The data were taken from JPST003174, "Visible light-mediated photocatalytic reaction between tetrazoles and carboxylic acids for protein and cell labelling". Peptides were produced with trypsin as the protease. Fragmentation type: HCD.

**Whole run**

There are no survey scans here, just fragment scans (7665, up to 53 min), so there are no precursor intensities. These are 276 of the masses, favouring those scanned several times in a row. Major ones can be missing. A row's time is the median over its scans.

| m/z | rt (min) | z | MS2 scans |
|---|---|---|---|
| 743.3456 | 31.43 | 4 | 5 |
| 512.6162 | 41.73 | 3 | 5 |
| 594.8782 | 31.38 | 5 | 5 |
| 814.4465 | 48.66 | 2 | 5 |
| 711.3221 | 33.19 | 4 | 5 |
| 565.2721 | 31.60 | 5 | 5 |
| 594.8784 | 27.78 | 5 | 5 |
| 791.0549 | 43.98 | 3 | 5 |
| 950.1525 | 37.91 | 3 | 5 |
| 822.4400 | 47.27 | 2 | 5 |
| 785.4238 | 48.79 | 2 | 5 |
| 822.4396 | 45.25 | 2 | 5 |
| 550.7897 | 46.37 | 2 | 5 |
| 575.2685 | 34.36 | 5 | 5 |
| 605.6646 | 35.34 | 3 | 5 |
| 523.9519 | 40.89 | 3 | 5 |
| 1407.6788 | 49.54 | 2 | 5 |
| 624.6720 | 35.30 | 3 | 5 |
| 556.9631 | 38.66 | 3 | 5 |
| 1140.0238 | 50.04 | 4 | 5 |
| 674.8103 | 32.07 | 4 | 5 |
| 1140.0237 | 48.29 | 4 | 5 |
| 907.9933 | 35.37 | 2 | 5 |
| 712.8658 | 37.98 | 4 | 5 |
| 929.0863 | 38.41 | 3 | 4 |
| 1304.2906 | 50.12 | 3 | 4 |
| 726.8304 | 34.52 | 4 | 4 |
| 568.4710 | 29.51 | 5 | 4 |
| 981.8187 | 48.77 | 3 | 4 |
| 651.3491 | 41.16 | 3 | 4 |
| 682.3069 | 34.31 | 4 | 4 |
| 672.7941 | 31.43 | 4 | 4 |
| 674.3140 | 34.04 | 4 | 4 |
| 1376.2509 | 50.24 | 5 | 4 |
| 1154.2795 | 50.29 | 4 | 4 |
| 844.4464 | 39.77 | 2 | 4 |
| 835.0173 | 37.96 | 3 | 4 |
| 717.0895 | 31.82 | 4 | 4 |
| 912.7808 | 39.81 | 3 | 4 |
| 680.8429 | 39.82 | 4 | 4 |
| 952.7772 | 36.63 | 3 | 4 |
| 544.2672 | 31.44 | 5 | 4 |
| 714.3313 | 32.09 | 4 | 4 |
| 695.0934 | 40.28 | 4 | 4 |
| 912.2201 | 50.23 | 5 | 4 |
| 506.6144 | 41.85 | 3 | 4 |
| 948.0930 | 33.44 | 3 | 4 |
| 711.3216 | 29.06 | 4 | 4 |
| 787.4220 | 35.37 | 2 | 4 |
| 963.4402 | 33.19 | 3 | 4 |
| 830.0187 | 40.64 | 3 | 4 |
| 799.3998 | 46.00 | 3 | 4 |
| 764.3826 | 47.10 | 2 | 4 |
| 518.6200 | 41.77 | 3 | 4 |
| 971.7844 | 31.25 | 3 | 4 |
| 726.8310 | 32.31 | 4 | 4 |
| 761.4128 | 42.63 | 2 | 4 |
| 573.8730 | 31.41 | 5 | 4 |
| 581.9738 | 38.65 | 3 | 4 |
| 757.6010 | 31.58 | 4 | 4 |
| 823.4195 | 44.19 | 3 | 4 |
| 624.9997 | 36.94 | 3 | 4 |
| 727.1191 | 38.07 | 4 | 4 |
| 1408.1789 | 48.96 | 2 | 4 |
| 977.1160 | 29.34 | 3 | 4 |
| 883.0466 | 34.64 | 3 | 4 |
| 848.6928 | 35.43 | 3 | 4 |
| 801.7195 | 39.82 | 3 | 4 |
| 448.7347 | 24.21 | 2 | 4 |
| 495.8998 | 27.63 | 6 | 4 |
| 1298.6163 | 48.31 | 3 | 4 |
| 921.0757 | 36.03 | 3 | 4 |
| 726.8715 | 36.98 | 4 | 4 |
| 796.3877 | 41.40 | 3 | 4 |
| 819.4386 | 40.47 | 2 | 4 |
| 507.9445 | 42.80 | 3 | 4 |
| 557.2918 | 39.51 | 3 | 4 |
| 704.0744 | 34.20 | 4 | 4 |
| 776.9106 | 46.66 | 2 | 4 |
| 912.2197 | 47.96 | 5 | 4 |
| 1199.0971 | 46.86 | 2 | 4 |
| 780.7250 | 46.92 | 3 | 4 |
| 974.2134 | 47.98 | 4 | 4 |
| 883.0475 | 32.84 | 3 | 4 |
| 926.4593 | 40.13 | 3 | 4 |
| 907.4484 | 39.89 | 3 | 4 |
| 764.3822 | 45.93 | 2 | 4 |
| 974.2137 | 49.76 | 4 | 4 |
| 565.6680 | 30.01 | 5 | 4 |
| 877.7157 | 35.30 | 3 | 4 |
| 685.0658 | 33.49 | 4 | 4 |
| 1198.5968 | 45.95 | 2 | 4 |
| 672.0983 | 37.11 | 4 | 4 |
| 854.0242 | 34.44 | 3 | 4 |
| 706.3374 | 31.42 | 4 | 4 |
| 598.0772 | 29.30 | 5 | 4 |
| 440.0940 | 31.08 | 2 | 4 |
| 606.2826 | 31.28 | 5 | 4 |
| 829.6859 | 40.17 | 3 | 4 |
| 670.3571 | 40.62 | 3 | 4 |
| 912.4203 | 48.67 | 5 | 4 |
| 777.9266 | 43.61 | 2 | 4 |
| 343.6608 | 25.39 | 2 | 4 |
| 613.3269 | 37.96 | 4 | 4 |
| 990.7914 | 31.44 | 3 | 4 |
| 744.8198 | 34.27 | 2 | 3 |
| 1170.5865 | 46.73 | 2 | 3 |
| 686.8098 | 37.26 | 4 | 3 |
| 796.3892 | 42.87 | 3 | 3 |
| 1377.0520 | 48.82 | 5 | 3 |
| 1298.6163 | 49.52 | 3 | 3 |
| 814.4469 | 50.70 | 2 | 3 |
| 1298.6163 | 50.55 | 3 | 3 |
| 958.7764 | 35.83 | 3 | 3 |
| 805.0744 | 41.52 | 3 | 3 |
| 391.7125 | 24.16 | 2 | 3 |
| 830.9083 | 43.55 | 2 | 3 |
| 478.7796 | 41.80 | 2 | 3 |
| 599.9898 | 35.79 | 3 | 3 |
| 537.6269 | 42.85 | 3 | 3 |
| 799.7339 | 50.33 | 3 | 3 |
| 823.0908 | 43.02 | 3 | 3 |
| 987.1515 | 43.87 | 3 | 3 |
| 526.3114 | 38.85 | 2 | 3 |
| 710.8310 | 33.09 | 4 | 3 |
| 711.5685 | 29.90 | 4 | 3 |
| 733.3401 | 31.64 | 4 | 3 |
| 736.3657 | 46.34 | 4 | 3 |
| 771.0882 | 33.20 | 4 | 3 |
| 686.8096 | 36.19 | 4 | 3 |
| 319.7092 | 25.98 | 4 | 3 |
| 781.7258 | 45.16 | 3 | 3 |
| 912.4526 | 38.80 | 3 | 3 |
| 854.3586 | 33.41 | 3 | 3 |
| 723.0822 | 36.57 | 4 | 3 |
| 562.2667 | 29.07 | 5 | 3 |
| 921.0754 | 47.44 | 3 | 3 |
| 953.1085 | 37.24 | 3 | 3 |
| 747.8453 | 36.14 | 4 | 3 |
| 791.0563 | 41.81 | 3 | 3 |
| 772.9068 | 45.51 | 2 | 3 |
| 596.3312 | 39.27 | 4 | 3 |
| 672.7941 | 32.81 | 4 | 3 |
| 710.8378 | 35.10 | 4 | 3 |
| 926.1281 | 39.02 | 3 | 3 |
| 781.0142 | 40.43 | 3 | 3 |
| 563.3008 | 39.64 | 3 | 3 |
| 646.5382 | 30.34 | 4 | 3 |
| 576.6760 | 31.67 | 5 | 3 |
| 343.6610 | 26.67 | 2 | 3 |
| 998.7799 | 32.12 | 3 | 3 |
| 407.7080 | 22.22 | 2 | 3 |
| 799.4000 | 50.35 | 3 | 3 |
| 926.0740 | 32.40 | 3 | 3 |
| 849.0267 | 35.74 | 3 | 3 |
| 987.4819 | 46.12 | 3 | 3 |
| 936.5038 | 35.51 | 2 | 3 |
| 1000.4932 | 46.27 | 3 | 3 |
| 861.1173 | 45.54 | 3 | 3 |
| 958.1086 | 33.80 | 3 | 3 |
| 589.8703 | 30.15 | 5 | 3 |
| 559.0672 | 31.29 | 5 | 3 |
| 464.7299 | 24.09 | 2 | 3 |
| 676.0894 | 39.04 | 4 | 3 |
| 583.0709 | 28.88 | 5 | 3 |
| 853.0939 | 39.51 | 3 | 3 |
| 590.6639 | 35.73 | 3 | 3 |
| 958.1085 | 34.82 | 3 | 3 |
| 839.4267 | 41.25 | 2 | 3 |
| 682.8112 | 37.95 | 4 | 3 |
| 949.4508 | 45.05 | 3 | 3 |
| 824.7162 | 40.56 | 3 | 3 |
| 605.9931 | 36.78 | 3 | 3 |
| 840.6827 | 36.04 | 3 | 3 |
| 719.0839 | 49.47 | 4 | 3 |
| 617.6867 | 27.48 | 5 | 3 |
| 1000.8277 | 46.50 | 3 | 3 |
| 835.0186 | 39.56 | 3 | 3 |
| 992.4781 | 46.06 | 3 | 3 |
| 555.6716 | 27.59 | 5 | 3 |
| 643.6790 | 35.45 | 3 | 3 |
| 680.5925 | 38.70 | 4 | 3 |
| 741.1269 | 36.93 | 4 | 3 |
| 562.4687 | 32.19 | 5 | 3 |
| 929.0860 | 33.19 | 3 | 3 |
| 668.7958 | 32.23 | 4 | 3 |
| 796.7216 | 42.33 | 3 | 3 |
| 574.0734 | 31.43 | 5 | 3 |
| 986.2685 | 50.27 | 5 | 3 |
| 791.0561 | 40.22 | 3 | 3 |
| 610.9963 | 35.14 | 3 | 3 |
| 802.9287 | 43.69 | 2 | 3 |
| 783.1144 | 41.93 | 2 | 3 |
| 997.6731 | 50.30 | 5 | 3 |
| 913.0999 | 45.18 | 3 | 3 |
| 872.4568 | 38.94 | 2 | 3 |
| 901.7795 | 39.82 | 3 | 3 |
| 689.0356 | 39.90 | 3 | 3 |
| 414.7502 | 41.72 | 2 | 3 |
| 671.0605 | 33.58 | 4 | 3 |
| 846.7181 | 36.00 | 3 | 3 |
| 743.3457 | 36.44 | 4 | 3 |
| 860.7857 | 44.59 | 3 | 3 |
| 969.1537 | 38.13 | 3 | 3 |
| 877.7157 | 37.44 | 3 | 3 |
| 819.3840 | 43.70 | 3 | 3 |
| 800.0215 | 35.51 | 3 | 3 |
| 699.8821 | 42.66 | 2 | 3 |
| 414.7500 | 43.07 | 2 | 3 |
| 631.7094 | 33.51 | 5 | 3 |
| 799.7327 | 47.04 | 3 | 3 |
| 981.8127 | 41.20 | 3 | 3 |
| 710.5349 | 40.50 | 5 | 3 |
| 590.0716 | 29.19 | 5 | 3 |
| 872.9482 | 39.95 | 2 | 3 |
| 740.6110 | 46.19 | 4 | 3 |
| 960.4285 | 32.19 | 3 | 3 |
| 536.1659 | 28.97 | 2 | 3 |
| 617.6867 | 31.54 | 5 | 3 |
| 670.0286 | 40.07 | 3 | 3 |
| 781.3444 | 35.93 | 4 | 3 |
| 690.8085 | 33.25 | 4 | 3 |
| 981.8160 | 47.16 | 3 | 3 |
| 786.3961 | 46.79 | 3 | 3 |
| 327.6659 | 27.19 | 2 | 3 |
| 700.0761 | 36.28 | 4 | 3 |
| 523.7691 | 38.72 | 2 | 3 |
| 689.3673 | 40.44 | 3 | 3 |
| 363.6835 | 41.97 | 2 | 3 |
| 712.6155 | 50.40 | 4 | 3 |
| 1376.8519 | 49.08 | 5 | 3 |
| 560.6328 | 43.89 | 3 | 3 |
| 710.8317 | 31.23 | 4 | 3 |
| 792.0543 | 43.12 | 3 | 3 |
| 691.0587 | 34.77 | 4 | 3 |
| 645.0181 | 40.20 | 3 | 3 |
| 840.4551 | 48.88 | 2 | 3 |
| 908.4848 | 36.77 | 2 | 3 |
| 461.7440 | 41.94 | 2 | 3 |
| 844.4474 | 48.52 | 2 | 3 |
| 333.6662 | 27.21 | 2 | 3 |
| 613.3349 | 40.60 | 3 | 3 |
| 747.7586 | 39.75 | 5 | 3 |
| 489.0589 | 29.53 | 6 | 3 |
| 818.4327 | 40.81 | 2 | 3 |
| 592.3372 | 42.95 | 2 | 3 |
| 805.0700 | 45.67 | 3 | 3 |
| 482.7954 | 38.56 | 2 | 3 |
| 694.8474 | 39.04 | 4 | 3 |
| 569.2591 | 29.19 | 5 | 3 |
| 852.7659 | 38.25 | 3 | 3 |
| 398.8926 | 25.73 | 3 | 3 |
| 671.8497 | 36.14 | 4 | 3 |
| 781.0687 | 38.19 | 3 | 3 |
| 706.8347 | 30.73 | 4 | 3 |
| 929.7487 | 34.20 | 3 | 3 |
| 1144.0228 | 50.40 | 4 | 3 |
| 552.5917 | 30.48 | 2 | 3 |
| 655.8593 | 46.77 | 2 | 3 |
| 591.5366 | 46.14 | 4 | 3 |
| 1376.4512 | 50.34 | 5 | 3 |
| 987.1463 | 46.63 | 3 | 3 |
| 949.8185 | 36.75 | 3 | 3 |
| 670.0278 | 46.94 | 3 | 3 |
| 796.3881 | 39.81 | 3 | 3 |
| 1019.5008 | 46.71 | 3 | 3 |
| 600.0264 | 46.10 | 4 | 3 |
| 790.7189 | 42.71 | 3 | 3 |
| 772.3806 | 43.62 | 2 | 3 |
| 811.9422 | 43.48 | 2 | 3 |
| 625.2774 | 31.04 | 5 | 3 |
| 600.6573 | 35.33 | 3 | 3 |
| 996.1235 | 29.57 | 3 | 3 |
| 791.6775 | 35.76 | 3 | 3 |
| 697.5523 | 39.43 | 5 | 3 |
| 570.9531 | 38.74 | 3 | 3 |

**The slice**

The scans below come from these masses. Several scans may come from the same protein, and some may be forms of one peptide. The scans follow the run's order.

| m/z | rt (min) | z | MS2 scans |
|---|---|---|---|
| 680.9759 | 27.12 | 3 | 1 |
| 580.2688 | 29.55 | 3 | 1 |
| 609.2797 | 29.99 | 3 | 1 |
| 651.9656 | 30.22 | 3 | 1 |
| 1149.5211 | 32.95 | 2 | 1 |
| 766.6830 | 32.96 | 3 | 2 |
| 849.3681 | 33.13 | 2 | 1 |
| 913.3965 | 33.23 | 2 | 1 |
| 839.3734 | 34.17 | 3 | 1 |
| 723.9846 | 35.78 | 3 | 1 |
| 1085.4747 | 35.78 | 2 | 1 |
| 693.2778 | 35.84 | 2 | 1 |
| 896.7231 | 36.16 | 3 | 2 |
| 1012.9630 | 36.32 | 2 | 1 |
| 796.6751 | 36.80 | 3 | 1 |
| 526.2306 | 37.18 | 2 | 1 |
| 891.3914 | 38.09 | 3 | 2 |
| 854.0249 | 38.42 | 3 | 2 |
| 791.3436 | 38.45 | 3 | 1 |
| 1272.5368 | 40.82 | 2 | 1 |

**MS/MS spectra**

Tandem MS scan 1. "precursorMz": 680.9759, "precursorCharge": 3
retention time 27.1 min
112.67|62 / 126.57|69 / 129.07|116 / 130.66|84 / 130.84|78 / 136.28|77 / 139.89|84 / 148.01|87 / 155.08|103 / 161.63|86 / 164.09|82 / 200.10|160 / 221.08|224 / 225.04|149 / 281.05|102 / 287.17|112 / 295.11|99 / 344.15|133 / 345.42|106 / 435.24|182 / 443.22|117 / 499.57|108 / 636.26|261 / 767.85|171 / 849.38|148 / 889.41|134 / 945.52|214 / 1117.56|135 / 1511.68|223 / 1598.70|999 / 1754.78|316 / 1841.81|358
Top hit: AGASGVSSC(+57.02)M(+15.99)GDSGGPLVC(+57.02)KK
ID confidence: good, 90%
Peak assignments:
129.07: b(2)
155.08: internal GP
200.10: b(3)
344.15: b(5)
435.24: y(3)
443.22: b(6)
849.38: y(16)++
945.52: y(9)
1117.56: y(11)
1598.70: y(15)
1754.78: y(17)
1841.81: y(18)

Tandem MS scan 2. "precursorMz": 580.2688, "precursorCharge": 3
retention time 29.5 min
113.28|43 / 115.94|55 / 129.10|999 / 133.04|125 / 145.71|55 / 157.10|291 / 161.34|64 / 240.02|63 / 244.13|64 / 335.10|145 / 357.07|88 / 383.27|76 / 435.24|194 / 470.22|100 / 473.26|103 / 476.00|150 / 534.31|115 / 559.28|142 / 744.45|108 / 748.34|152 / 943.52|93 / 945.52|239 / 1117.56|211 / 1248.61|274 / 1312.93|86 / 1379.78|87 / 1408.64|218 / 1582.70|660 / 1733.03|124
Relative to scan 1, this peptide measures about 302.12 Da lighter. The peaks in common include that scan's y(3), y(9) and y(11).
Top hit: GVSSC(+57.02)MGDSGGPLVC(+57.02)KK
ID confidence: firm, 99%
Peak assignments:
129.10: a(2)
133.04: imm(C(cam))
157.10: b(2)
244.13: b(3)
335.10: internal SSC(+57.02)
435.24: y(3)
473.26: y(9)++
534.31: y(4)
559.28: y(11)++
744.45: y(6)
748.34: y(14)++
945.52: y(9)
1117.56: y(11)
1248.61: y(12)
1408.64: y(13)
1582.70: y(15)

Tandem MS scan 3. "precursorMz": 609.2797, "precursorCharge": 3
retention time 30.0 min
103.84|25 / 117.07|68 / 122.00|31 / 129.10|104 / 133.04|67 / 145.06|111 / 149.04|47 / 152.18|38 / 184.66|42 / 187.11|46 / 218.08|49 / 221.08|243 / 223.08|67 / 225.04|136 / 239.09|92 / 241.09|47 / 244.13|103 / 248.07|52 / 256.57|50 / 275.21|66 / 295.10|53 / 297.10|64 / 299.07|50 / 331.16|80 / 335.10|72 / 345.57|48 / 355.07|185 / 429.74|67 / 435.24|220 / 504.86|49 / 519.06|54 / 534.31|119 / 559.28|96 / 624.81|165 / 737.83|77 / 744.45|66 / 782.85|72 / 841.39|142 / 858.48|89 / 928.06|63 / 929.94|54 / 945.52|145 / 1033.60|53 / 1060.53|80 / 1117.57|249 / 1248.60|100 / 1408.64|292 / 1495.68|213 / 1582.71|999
Compared with scan 2, this peptide measures about 87.03 Da heavier. Shared peaks include that scan's y(4), y(6), y(9), y(11), y(11)++, y(12), y(13) and y(15). Shifted by that mass: that scan's b(2) to 244.13 (b(3) here), b(3) to 331.16 (b(4) here).
Top hit: SGVSSC(+57.02)MGDSGGPLVC(+57.02)KK
ID confidence: firm, 99%
Peak assignments:
117.07: a(2)
129.10: y(1)-H2O
133.04: imm(C(cam))
145.06: b(2)
187.11: internal VS
244.13: b(3)
248.07: internal SC(+57.02)
275.21: y(2)
331.16: b(4)
335.10: internal SSC(+57.02)
429.74: y(8)++
435.24: y(3)
534.31: y(4)
559.28: y(11)++
624.81: y(12)++
744.45: y(6)
782.85: y(15)-H2O++
841.39: y(16)++
858.48: y(8)
945.52: y(9)
1060.53: y(10)
1117.57: y(11)
1248.60: y(12)
1408.64: y(13)
1495.68: y(14)
1582.71: y(15)

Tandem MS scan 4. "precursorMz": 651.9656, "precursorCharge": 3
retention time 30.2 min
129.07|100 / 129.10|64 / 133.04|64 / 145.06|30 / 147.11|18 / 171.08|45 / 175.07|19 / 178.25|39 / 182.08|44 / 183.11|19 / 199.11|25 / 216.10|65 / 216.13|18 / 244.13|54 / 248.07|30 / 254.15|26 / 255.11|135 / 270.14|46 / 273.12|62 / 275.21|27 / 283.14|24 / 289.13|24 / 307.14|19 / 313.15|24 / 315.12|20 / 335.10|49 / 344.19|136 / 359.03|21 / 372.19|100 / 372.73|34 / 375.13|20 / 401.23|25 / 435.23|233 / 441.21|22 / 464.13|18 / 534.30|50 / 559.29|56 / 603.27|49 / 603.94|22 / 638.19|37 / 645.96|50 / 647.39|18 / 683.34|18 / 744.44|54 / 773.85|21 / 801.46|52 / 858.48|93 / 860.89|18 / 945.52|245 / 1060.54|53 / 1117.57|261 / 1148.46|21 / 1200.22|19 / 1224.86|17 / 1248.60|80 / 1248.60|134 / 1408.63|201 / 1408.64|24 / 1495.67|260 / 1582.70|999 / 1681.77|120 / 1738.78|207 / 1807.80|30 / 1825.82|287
Against scan 3, this peptide measures about 128.06 Da heavier. The peaks in common include scan 3's y(9), y(10), y(11), y(11)++, y(12), y(13), y(14) and y(15). Moved by the same mass: scan 3's b(2) to 273.12 (b(4) here), b(3) to 372.19 (b(5) here).
Top hit: GASGVSSC(+57.02)MGDSGGPLVC(+57.02)KK
ID confidence: firm, 99%
Peak assignments:
129.07: b(2)
129.10: y(1)-H2O
133.04: imm(C(cam))
145.06: internal SG
147.11: y(1)
175.07: internal SS
216.10: b(3)
244.13: internal SGV
248.07: internal SC(+57.02)
255.11: b(4)-H2O
273.12: b(4)
275.21: y(2)
289.13: internal C(+57.02)K
335.10: internal SSC(+57.02)
344.19: a(5)
372.19: b(5)
372.73: y(6)++
401.23: y(7)++
435.23: y(3)
441.21: b(6)-H2O
534.30: y(4)
559.29: y(11)++
645.96: prec-H2O+++
647.39: y(5)
744.44: y(6)
801.46: y(7)
858.48: y(8)
860.89: y(17)-H2O++
945.52: y(9)
1060.54: y(10)
1117.57: y(11)
1248.60: y(12)
1408.64: y(13)
1495.67: y(14)
1582.70: y(15)
1681.77: y(16)
1738.78: y(17)
1825.82: y(18)

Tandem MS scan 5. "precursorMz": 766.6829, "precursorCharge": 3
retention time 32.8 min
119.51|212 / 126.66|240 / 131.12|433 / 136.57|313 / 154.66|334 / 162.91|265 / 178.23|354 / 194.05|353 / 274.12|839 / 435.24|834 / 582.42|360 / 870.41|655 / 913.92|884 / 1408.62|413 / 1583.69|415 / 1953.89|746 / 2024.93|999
Top hit: IC(+57.02)AGASGVSSC(+57.02)MGDSGGPLVC(+57.02)KK
ID confidence: tentative, 60%
Peak assignments:
274.12: b(2)
435.24: y(3)
1953.89: y(20)
2024.93: y(21)

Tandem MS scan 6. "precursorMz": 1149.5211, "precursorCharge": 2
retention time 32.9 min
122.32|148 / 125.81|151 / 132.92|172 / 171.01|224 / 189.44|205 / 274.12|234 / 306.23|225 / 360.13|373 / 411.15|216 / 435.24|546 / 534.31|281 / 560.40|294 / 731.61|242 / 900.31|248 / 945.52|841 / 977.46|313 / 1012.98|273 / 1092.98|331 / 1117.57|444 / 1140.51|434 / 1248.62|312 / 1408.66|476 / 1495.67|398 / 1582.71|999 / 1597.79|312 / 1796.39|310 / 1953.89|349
Compared with scan 4, this peptide measures about 344.15 Da heavier. Recurring here: that scan's y(3), y(4), y(9), y(11), y(12), y(13), y(14) and y(15).
Top hit: IC(+57.02)AGASGVSSC(+57.02)MGDSGGPLVC(+57.02)KK
ID confidence: firm, 99%
Peak assignments:
274.12: b(2)
360.13: internal C(+57.02)AGA
435.24: y(3)
534.31: y(4)
945.52: y(9)
977.46: y(20)++
1012.98: y(21)++
1092.98: y(22)++
1117.57: y(11)
1140.51: prec-H2O++
1248.62: y(12)
1408.66: y(13)
1495.67: y(14)
1582.71: y(15)
1953.89: y(20)

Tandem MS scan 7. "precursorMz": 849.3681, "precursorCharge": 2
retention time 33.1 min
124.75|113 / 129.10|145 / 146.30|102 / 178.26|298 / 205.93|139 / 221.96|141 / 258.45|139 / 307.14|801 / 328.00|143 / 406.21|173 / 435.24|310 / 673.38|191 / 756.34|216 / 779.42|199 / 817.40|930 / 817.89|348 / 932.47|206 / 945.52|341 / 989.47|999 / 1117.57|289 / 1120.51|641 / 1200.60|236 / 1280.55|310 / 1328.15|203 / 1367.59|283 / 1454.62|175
Compared with scan 3, this peptide measures about 128.10 Da lighter. Moved by the same mass: scan 3's y(3) to 307.14 (y(2) here), y(4) to 406.21 (y(3) here), y(11) to 989.47 (y(10) here), y(12) to 1120.51 (y(11) here), y(13) to 1280.55 (y(12) here).
Top hit: SGVSSC(+57.02)MGDSGGPLVC(+57.02)K
ID confidence: firm, 99%
Peak assignments:
129.10: y(1)-H2O
307.14: y(2)
406.21: y(3)
673.38: y(6)
932.47: y(9)
989.47: y(10)
1120.51: y(11)
1280.55: y(12)
1367.59: y(13)
1454.62: y(14)

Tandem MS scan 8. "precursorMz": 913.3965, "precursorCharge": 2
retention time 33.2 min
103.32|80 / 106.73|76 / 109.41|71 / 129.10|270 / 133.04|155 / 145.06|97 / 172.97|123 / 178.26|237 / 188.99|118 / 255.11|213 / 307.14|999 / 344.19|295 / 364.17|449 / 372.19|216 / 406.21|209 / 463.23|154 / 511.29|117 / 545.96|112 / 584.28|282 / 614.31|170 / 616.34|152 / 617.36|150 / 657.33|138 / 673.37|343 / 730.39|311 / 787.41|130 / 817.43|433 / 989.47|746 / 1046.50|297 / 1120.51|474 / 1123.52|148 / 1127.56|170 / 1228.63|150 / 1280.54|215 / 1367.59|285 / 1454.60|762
Relative to scan 7, this peptide measures about 128.06 Da heavier. Recurring here: scan 7's y(2), y(3), y(6), y(10), y(11), y(12), y(13) and y(14).
Top hit: GASGVSSC(+57.02)MGDSGGPLVC(+57.02)K
ID confidence: firm, 99%
Peak assignments:
129.10: y(1)-H2O
133.04: imm(C(cam))
145.06: internal SG
255.11: b(4)-H2O
307.14: y(2)
344.19: a(5)
372.19: b(5)
406.21: y(3)
673.37: y(6)
730.39: y(7)
817.43: y(8)
989.47: y(10)
1120.51: y(11)
1280.54: y(12)
1367.59: y(13)
1454.60: y(14)

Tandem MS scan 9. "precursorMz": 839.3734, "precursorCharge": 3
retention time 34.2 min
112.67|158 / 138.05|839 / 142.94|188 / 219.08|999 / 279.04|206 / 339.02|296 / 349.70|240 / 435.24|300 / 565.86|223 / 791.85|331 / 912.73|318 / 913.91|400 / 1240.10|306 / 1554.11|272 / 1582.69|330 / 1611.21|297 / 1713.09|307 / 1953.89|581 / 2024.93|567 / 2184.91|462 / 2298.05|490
Relative to scan 6, the neutral mass is about 218.07 Da heavier. The peaks in common include scan 6's y(3), y(15) and y(20).
Top hit: AM(+15.99)IC(+57.02)AGASGVSSC(+57.02)MGDSGGPLVC(+57.02)KK
ID confidence: good, 90%
Peak assignments:
219.08: b(2)
435.24: y(3)
791.85: y(15)++
1582.69: y(15)
1953.89: y(20)
2024.93: y(21)
2184.91: y(22)
2298.05: y(23)

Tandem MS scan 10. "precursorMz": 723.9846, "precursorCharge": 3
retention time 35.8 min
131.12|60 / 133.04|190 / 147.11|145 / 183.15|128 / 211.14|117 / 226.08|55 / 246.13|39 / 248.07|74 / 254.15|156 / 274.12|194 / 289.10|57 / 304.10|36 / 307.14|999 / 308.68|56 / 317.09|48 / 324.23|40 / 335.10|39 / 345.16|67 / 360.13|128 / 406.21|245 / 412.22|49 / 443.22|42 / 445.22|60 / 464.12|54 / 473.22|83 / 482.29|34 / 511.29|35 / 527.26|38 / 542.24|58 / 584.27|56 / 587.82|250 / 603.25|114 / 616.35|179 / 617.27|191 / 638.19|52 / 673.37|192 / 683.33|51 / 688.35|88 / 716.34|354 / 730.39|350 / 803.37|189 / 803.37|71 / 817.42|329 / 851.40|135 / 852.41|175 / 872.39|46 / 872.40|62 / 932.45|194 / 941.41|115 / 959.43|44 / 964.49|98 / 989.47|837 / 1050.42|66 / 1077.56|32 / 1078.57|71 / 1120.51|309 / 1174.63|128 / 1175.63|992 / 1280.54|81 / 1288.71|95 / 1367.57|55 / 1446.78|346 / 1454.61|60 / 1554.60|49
Against scan 6, this peptide measures about 128.10 Da lighter. The peaks in common include scan 6's b(2). Moved by the same mass: scan 6's y(3) to 307.14 (y(2) here), y(4) to 406.21 (y(3) here), y(9) to 817.42 (y(8) here), y(11) to 989.47 (y(10) here), y(12) to 1120.51 (y(11) here).
Top hit: IC(+57.02)AGASGVSSC(+57.02)MGDSGGPLVC(+57.02)K
ID confidence: firm, 99%
Peak assignments:
133.04: imm(C(cam))
147.11: y(1)
183.15: internal PL-CO
211.14: internal PL
246.13: a(2)
248.07: internal SC(+57.02)
274.12: b(2)
289.10: internal C(+57.02)AG
304.10: internal MGD
307.14: y(2)
308.68: y(5)++
317.09: internal SSC(+57.02)-H2O
335.10: internal SSC(+57.02)
345.16: b(3)
360.13: internal C(+57.02)AGA
406.21: y(3)
445.22: a(5)
464.12: internal C(+57.02)MGD
473.22: b(5)
542.24: b(6)-H2O
616.35: y(5)
617.27: b(7)
673.37: y(6)
688.35: a(8)
716.34: b(8)
730.39: y(7)
803.37: b(9)
817.42: y(8)
872.39: b(10)-H2O
932.45: y(9)
989.47: y(10)
1050.42: b(11)
1120.51: y(11)
1280.54: y(12)
1367.57: y(13)
1454.61: y(14)
1554.60: b(17)

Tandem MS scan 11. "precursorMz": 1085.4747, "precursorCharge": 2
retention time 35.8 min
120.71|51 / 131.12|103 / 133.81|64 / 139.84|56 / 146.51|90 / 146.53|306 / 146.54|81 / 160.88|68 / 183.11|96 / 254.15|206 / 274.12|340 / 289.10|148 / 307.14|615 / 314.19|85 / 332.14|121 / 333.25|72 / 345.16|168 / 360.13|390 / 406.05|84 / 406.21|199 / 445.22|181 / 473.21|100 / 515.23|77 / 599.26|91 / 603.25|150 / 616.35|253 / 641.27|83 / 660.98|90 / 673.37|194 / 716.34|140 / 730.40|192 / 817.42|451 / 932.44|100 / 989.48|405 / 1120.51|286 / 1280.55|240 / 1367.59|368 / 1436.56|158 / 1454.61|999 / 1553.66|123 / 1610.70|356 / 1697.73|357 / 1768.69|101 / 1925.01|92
The same neutral mass as scan 10, in a different charge state and at about the same time. Recurring here: scan 10's y(7), y(8), y(9), y(10), y(11), y(12), y(13) and y(14).
Top hit: IC(+57.02)AGASGVSSC(+57.02)MGDSGGPLVC(+57.02)K
ID confidence: firm, 99%
Peak assignments:
274.12: b(2)
289.10: internal C(+57.02)AG
307.14: y(2)
345.16: b(3)
360.13: internal C(+57.02)AGA
406.21: y(3)
445.22: a(5)
473.21: b(5)
599.26: b(7)-H2O
616.35: y(5)
673.37: y(6)
716.34: b(8)
730.40: y(7)
817.42: y(8)
932.44: y(9)
989.48: y(10)
1120.51: y(11)
1280.55: y(12)
1367.59: y(13)
1454.61: y(14)
1553.66: y(15)
1610.70: y(16)
1697.73: y(17)

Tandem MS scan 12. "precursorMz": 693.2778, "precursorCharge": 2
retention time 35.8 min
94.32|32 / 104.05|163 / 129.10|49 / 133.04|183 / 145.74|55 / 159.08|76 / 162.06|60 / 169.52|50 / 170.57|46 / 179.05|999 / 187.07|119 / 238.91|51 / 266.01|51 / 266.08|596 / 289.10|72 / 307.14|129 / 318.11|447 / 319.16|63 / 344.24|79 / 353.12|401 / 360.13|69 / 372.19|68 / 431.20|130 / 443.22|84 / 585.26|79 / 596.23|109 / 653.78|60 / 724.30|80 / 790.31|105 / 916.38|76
Top hit: DAMIC(+57.02)AGASGVSSC(+57.02)
ID confidence: firm, 99%
Peak assignments:
104.05: imm(M)
133.04: imm(C(cam))
159.08: a(2)
179.05: y(1)
187.07: b(2)
266.08: y(2)
289.10: internal C(+57.02)AG
318.11: b(3)
353.12: y(3)
360.13: internal C(+57.02)AGA
431.20: b(4)
596.23: y(6)
724.30: y(8)
790.31: b(8)
916.38: b(10)-H2O

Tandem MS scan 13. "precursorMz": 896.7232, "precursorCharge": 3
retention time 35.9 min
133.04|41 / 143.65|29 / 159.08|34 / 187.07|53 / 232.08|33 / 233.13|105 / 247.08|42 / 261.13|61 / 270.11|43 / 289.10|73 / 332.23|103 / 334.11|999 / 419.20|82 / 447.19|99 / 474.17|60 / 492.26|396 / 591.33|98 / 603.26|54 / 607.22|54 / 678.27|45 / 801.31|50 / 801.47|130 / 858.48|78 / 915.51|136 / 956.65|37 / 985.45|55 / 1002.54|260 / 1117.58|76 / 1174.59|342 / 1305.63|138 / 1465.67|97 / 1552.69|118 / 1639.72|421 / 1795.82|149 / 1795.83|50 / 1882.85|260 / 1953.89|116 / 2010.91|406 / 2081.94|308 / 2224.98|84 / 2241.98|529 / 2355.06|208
Top hit: DAM(+15.99)IC(+57.02)AGASGVSSC(+57.02)MGDSGGPLVC(+57.02)K(+57.02)K
ID confidence: fair, 70%
Lower-ranked matches: DAM(+15.99)IC(+57.02)AGASGVSSC(+57.02)MGDSGGPLVC(+57.02)KK(+57.02) (speculative, 5%)
Peak assignments, assuming the first:
133.04: imm(C(cam))
159.08: a(2)
187.07: b(2)
232.08: internal C(+57.02)A
233.13: internal M(+15.99)I-CO
261.13: internal M(+15.99)I
270.11: b(3)-CH4SO
289.10: internal C(+57.02)AG
332.23: y(2)
334.11: b(3)
419.20: a(4)
447.19: b(4)
492.26: y(3)
591.33: y(4)
607.22: b(5)
678.27: b(6)
801.47: y(6)
858.48: y(7)
915.51: y(8)
985.45: b(11)-CH4SO
1002.54: y(9)
1117.58: y(10)
1174.59: y(11)
1305.63: y(12)
1465.67: y(13)
1552.69: y(14)
1639.72: y(15)
1795.82: y(17)
1882.85: y(18)
1953.89: y(19)
2010.91: y(20)
2081.94: y(21)
2224.98: y(22)-NH3
2241.98: y(22)
2355.06: y(23)

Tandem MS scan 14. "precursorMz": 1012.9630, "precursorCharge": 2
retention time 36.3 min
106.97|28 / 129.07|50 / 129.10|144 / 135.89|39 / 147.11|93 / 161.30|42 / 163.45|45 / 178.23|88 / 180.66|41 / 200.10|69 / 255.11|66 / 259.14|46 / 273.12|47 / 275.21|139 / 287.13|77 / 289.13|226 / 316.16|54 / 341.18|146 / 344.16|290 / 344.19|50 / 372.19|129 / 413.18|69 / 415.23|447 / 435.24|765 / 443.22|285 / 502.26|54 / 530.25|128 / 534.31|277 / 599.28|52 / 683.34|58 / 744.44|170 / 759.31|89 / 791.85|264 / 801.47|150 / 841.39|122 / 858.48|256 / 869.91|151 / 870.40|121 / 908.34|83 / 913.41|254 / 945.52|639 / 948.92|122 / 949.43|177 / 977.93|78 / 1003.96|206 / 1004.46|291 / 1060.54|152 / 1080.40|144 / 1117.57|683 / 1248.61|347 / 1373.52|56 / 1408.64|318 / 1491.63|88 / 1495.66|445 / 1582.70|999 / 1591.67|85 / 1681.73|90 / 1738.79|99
Compared with scan 1, the neutral mass is about 15.99 Da lighter. Recurring here: scan 1's b(2), b(3), b(5), b(6), y(3), y(9) and y(11). Moved by the same mass, divided by the ion's charge: that scan's y(15) to 1582.70, y(16)++ to 841.39, y(17) to 1738.79.
Top hit: AGASGVSSC(+57.02)MGDSGGPLVC(+57.02)KK
ID confidence: firm, 99%
Peak assignments:
129.07: b(2)
129.10: y(1)-H2O
147.11: y(1)
200.10: b(3)
259.14: a(4)
273.12: internal GASG
275.21: y(2)
287.13: b(4)
289.13: internal C(+57.02)K
344.16: b(5)
415.23: a(6)
435.24: y(3)
443.22: b(6)
502.26: a(7)
530.25: b(7)
534.31: y(4)
599.28: b(8)-H2O
744.44: y(6)
759.31: b(9)-H2O
791.85: y(15)++
801.47: y(7)
841.39: y(16)++
858.48: y(8)
869.91: y(17)++
913.41: y(18)++
945.52: y(9)
948.92: y(19)++
949.43: y(19)++ M+1
1003.96: prec-H2O++
1004.46: prec-NH3++
1060.54: y(10)
1080.40: b(12)
1117.57: y(11)
1248.61: y(12)
1408.64: y(13)
1491.63: b(17)
1495.66: y(14)
1582.70: y(15)
1738.79: y(17)

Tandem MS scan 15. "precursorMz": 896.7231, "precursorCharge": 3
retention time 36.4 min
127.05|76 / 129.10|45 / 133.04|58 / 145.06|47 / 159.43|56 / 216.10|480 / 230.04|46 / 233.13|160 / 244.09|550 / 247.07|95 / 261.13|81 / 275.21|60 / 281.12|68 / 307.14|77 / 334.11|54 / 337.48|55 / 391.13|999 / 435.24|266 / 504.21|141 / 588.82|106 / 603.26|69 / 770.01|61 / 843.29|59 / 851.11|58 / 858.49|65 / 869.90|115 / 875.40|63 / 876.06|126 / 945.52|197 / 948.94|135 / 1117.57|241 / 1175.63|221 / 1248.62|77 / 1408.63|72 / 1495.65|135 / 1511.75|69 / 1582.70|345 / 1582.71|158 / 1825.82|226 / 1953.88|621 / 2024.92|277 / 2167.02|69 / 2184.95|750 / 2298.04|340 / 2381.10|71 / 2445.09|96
Compared with scan 9, the neutral mass is about 172.05 Da heavier. The peaks in common include scan 9's y(3), y(15), y(20), y(21), y(22) and y(23). Shifted by that mass: that scan's b(2) to 391.13 (b(3) here).
Top hit: (+57.02)-DAM(+15.99)IC(+57.02)AGASGVSSC(+57.02)MGDSGGPLVC(+57.02)KK
ID confidence: fair, 65%
Lower-ranked matches: D(+57.02)AM(+15.99)IC(+57.02)AGASGVSSC(+57.02)MGDSGGPLVC(+57.02)KK (speculative, 10%)
Peak assignments, assuming the first:
129.10: y(1)-H2O
133.04: imm(C(cam))
145.06: a(1)
216.10: a(2)
233.13: internal M(+15.99)I-CO
244.09: b(2)
261.13: internal M(+15.99)I
275.21: y(2)
391.13: b(3)
435.24: y(3)
504.21: b(4)
858.49: y(8)
869.90: y(17)++
945.52: y(9)
948.94: y(19)++
1117.57: y(11)
1408.63: y(13)
1582.70: y(15)
1825.82: y(18)
1953.88: y(20)
2024.92: y(21)
2184.95: y(22)
2298.04: y(23)
2445.09: y(24)

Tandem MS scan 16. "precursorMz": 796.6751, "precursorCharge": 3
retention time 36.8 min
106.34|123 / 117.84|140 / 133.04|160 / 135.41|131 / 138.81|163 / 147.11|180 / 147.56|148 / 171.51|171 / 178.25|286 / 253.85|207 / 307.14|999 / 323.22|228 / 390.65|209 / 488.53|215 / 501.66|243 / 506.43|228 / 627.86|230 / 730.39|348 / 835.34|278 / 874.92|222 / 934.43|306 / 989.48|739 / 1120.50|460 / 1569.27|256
Against scan 11, this peptide measures about 218.07 Da heavier. The peaks in common include scan 11's y(2), y(7), y(10) and y(11). Shifted by that mass: scan 11's b(8) to 934.43 (b(10) here).
Top hit: AM(+15.99)IC(+57.02)AGASGVSSC(+57.02)MGDSGGPLVC(+57.02)K
ID confidence: fair, 80%
Lower-ranked matches: AMIC(+57.02)AGASGVSSC(+57.02)M(+15.99)GDSGGPLVC(+57.02)K (speculative, 5%)
Peak assignments, assuming the first:
133.04: imm(C(cam))
147.11: y(1)
307.14: y(2)
730.39: y(7)
835.34: b(9)
934.43: b(10)
989.48: y(10)
1120.50: y(11)

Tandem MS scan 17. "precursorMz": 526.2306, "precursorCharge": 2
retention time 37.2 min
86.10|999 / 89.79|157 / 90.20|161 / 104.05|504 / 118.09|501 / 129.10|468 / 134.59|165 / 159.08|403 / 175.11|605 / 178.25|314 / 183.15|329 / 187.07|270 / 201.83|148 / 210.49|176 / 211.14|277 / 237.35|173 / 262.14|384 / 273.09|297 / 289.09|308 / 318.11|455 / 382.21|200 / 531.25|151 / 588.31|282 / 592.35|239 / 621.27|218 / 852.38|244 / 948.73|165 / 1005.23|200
Against scan 12, the neutral mass is about 334.09 Da lighter. Recurring here: that scan's b(2) and b(3). Moved by the same mass: scan 12's y(6) to 262.14 (y(3) here).
Top hit: DAMIC(+57.02)AGASGV
ID confidence: firm, 99%
Peak assignments:
86.10: imm(L/I)
104.05: imm(M)
118.09: y(1)
159.08: a(2)
175.11: y(2)
187.07: b(2)
262.14: y(3)
289.09: internal C(+57.02)AG
318.11: b(3)

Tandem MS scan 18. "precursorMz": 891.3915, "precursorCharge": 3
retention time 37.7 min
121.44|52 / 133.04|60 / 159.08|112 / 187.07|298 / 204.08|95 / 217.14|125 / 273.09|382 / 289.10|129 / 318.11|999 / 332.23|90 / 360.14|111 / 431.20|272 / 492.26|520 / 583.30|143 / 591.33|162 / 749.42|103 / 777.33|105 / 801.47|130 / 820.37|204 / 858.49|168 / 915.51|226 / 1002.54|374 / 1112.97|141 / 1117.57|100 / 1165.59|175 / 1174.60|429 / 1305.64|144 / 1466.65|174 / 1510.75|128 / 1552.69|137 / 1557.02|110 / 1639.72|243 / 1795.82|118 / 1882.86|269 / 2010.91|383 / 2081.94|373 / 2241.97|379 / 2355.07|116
Relative to scan 12, this peptide measures about 1286.61 Da heavier. The peaks in common include that scan's b(2), b(3) and b(4). Shifted by that mass: that scan's y(2) to 1552.69 (y(14) here), y(3) to 1639.72 (y(15) here), y(6) to 1882.86 (y(18) here), y(8) to 2010.91 (y(20) here).
Top hit: DAMIC(+57.02)AGASGVSSC(+57.02)MGDSGGPLVC(+57.02)K(+57.02)K
ID confidence: fair, 70%
Lower-ranked matches: DAMIC(+57.02)AGASGVSSC(+57.02)MGDSGGPLVC(+57.02)KK(+57.02) (speculative, 5%)
Peak assignments, assuming the first:
133.04: imm(C(cam))
159.08: a(2)
187.07: b(2)
289.10: internal C(+57.02)AG
318.11: b(3)
332.23: y(2)
360.14: internal C(+57.02)AGA
431.20: b(4)
492.26: y(3)
591.33: y(4)
801.47: y(6)
820.37: y(15)++
858.49: y(7)
915.51: y(8)
1002.54: y(9)
1112.97: y(22)-NH3++
1117.57: y(10)
1174.60: y(11)
1305.64: y(12)
1552.69: y(14)
1639.72: y(15)
1795.82: y(17)
1882.86: y(18)
2010.91: y(20)
2081.94: y(21)
2241.97: y(22)
2355.07: y(23)

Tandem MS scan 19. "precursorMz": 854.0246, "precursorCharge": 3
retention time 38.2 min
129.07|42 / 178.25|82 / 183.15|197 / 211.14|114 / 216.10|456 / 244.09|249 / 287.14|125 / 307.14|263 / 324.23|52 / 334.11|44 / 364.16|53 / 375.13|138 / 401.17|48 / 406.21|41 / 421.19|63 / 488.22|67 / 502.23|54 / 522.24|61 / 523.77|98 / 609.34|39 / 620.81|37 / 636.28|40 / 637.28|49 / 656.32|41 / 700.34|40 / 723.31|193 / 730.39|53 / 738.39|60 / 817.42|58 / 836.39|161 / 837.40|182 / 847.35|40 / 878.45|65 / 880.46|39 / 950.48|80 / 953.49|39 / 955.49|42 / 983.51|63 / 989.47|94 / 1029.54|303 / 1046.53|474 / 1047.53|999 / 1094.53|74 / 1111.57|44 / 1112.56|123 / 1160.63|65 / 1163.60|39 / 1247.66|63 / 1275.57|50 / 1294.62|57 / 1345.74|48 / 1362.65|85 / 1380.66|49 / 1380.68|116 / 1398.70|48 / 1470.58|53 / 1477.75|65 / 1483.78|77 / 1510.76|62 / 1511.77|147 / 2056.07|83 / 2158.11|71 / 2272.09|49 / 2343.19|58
Top hit: (+57.02)-DAMIC(+57.02)AGASGVSSC(+57.02)M(+15.99)GDSGGPLVC(+57.02)K
ID confidence: speculative, 30%
Lower-ranked matches: D(+57.02)AMIC(+57.02)AGASGVSSC(+57.02)M(+15.99)GDSGGPLVC(+57.02)K (speculative, 10%)
Peak assignments, assuming the first:
216.10: a(2)
244.09: b(2)
287.14: internal AGAS
307.14: y(2)
375.13: b(3)
406.21: y(3)
488.22: b(4)
730.39: y(7)
817.42: y(8)
847.35: b(8)
989.47: y(10)

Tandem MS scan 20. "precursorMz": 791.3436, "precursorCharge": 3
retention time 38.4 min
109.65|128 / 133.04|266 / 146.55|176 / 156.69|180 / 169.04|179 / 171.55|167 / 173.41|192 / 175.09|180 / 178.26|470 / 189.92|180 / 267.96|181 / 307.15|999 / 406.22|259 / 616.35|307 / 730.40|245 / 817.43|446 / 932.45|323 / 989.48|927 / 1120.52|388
Relative to scan 11, this peptide measures about 202.07 Da heavier. Shared peaks include scan 11's y(2), y(3), y(5), y(7), y(8), y(9), y(10) and y(11).
Top hit: AMIC(+57.02)AGASGVSSC(+57.02)MGDSGGPLVC(+57.02)K
ID confidence: good, 90%
Peak assignments:
133.04: imm(C(cam))
175.09: a(2)
307.15: y(2)
406.22: y(3)
616.35: y(5)
730.40: y(7)
817.43: y(8)
932.45: y(9)
989.48: y(10)
1120.52: y(11)

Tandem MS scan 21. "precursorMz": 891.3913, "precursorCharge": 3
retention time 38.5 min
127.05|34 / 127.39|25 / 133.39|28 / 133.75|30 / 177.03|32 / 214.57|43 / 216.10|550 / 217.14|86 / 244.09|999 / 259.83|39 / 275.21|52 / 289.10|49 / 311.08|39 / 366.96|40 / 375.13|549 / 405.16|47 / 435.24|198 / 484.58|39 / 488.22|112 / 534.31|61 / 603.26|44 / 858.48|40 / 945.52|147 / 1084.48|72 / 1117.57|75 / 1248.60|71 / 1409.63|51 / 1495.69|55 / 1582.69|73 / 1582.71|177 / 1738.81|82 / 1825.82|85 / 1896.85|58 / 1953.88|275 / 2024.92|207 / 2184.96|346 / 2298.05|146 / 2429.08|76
Relative to scan 6, this peptide measures about 374.12 Da heavier. Shared peaks include scan 6's y(3), y(4), y(9), y(11), y(12), y(14), y(15) and y(20).
Top hit: (+57.02)-DAMIC(+57.02)AGASGVSSC(+57.02)MGDSGGPLVC(+57.02)KK
ID confidence: fair, 65%
Lower-ranked matches: D(+57.02)AMIC(+57.02)AGASGVSSC(+57.02)MGDSGGPLVC(+57.02)KK (speculative, 10%)
Peak assignments, assuming the first:
216.10: a(2)
244.09: b(2)
275.21: y(2)
289.10: internal C(+57.02)AG
375.13: b(3)
405.16: internal MIC(+57.02)
435.24: y(3)
488.22: b(4)
534.31: y(4)
858.48: y(8)
945.52: y(9)
1084.48: y(22)-NH3++
1117.57: y(11)
1248.60: y(12)
1495.69: y(14)
1582.71: y(15)
1738.81: y(17)
1825.82: y(18)
1896.85: y(19)
1953.88: y(20)
2024.92: y(21)
2184.96: y(22)
2298.05: y(23)
2429.08: y(24)

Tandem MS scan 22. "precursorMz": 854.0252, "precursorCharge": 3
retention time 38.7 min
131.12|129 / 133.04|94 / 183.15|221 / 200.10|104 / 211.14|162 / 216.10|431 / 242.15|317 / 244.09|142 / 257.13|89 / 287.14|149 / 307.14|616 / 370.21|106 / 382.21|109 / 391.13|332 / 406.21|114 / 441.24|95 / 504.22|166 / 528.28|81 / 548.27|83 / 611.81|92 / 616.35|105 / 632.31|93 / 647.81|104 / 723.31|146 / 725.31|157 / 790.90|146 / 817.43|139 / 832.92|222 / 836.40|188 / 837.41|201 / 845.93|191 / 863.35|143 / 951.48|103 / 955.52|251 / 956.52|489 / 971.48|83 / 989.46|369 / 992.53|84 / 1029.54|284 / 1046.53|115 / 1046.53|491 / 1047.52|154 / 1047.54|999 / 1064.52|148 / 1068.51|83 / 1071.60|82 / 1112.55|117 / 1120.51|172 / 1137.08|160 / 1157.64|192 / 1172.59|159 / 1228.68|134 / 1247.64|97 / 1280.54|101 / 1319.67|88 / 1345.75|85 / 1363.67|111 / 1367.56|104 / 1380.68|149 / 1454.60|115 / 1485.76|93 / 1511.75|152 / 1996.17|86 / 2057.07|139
Against scan 20, this peptide measures about 188.04 Da heavier. Shared peaks include scan 20's y(2), y(3), y(5), y(8), y(10) and y(11).
Top hit: (+57.02)-DAM(+15.99)IC(+57.02)AGASGVSSC(+57.02)MGDSGGPLVC(+57.02)K
ID confidence: tentative, 60%
Lower-ranked matches: D(+57.02)AM(+15.99)IC(+57.02)AGASGVSSC(+57.02)MGDSGGPLVC(+57.02)K (speculative, 15%)
Peak assignments, assuming the first:
133.04: imm(C(cam))
200.10: internal AGA
216.10: a(2)
244.09: b(2)
287.14: internal AGAS
307.14: y(2)
391.13: b(3)
406.21: y(3)
504.22: b(4)
616.35: y(5)
817.43: y(8)
863.35: b(8)
971.48: y(10)-H2O
989.46: y(10)
1120.51: y(11)
1280.54: b(13)
1367.56: y(13)
1454.60: y(14)

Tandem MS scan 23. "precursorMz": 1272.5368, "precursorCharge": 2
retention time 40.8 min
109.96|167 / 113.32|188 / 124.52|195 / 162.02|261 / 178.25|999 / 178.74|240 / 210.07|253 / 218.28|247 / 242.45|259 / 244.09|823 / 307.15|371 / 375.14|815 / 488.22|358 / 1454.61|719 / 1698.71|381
Top hit: (+57.02)-DAMIC(+57.02)AGASGVSSC(+57.02)MGDSGGPLVC(+57.02)K
ID confidence: speculative, 35%
Peak assignments:
244.09: b(2)
307.15: y(2)
375.14: b(3)
488.22: b(4)
1454.61: y(14)

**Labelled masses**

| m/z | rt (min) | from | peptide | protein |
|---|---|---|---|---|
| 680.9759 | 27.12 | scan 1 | AGASGVSSC(+57.02)M(+15.99)GDSGGPLVC(+57.02)KK | Chymotrypsinogen A (P00766) |
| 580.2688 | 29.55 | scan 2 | GVSSC(+57.02)MGDSGGPLVC(+57.02)KK | Chymotrypsinogen A (P00766) |
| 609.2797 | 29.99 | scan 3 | SGVSSC(+57.02)MGDSGGPLVC(+57.02)KK | Chymotrypsinogen A (P00766) |
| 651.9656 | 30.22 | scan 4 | GASGVSSC(+57.02)MGDSGGPLVC(+57.02)KK | Chymotrypsinogen A (P00766) |
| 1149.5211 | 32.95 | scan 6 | IC(+57.02)AGASGVSSC(+57.02)MGDSGGPLVC(+57.02)KK | Chymotrypsinogen A (P00766) |
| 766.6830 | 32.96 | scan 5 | IC(+57.02)AGASGVSSC(+57.02)MGDSGGPLVC(+57.02)KK (uncertain) | Chymotrypsinogen A (P00766), if the peptide is right |
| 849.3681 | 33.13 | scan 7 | SGVSSC(+57.02)MGDSGGPLVC(+57.02)K | Chymotrypsinogen A (P00766) |
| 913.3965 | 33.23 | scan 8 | GASGVSSC(+57.02)MGDSGGPLVC(+57.02)K | Chymotrypsinogen A (P00766) |
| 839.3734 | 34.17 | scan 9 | AM(+15.99)IC(+57.02)AGASGVSSC(+57.02)MGDSGGPLVC(+57.02)KK | Chymotrypsinogen A (P00766) |
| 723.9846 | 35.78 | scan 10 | IC(+57.02)AGASGVSSC(+57.02)MGDSGGPLVC(+57.02)K | Chymotrypsinogen A (P00766) |
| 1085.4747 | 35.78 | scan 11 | IC(+57.02)AGASGVSSC(+57.02)MGDSGGPLVC(+57.02)K | Chymotrypsinogen A (P00766) |
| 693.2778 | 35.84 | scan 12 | DAMIC(+57.02)AGASGVSSC(+57.02) | Chymotrypsinogen A (P00766) |
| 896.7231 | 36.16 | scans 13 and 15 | DAM(+15.99)IC(+57.02)AGASGVSSC(+57.02)MGDSGGPLVC(+57.02)K(+57.02)K (uncertain) | Chymotrypsinogen A (P00766), if the peptide is right |
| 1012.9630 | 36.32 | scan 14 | AGASGVSSC(+57.02)MGDSGGPLVC(+57.02)KK | Chymotrypsinogen A (P00766) |
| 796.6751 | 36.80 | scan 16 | AM(+15.99)IC(+57.02)AGASGVSSC(+57.02)MGDSGGPLVC(+57.02)K (site uncertain) | Chymotrypsinogen A (P00766) |
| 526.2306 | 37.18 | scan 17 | DAMIC(+57.02)AGASGV | Chymotrypsinogen A (P00766) |
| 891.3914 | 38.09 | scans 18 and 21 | DAMIC(+57.02)AGASGVSSC(+57.02)MGDSGGPLVC(+57.02)K(+57.02)K (uncertain) | Chymotrypsinogen A (P00766), if the peptide is right |
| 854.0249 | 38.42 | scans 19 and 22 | (+57.02)-DAM(+15.99)IC(+57.02)AGASGVSSC(+57.02)MGDSGGPLVC(+57.02)K (uncertain) | Chymotrypsinogen A (P00766), if the peptide is right |
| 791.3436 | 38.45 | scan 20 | AMIC(+57.02)AGASGVSSC(+57.02)MGDSGGPLVC(+57.02)K | Chymotrypsinogen A (P00766) |
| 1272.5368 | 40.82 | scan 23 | (+57.02)-DAMIC(+57.02)AGASGVSSC(+57.02)MGDSGGPLVC(+57.02)K (only a guess) | Chymotrypsinogen A (P00766), if the peptide is right |

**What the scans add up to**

- Scans 1, 2, 3, 4, 6, 7, 8, 9, 10, 11, 12, 14, 16, 17 and 20: 12 peptides of Chymotrypsinogen A (P00766, Bos taurus). These scans cover residues 178-203 of its 245 residues. Scans 5, 13, 15, 18, 19, 21, 22 and 23 may belong here too.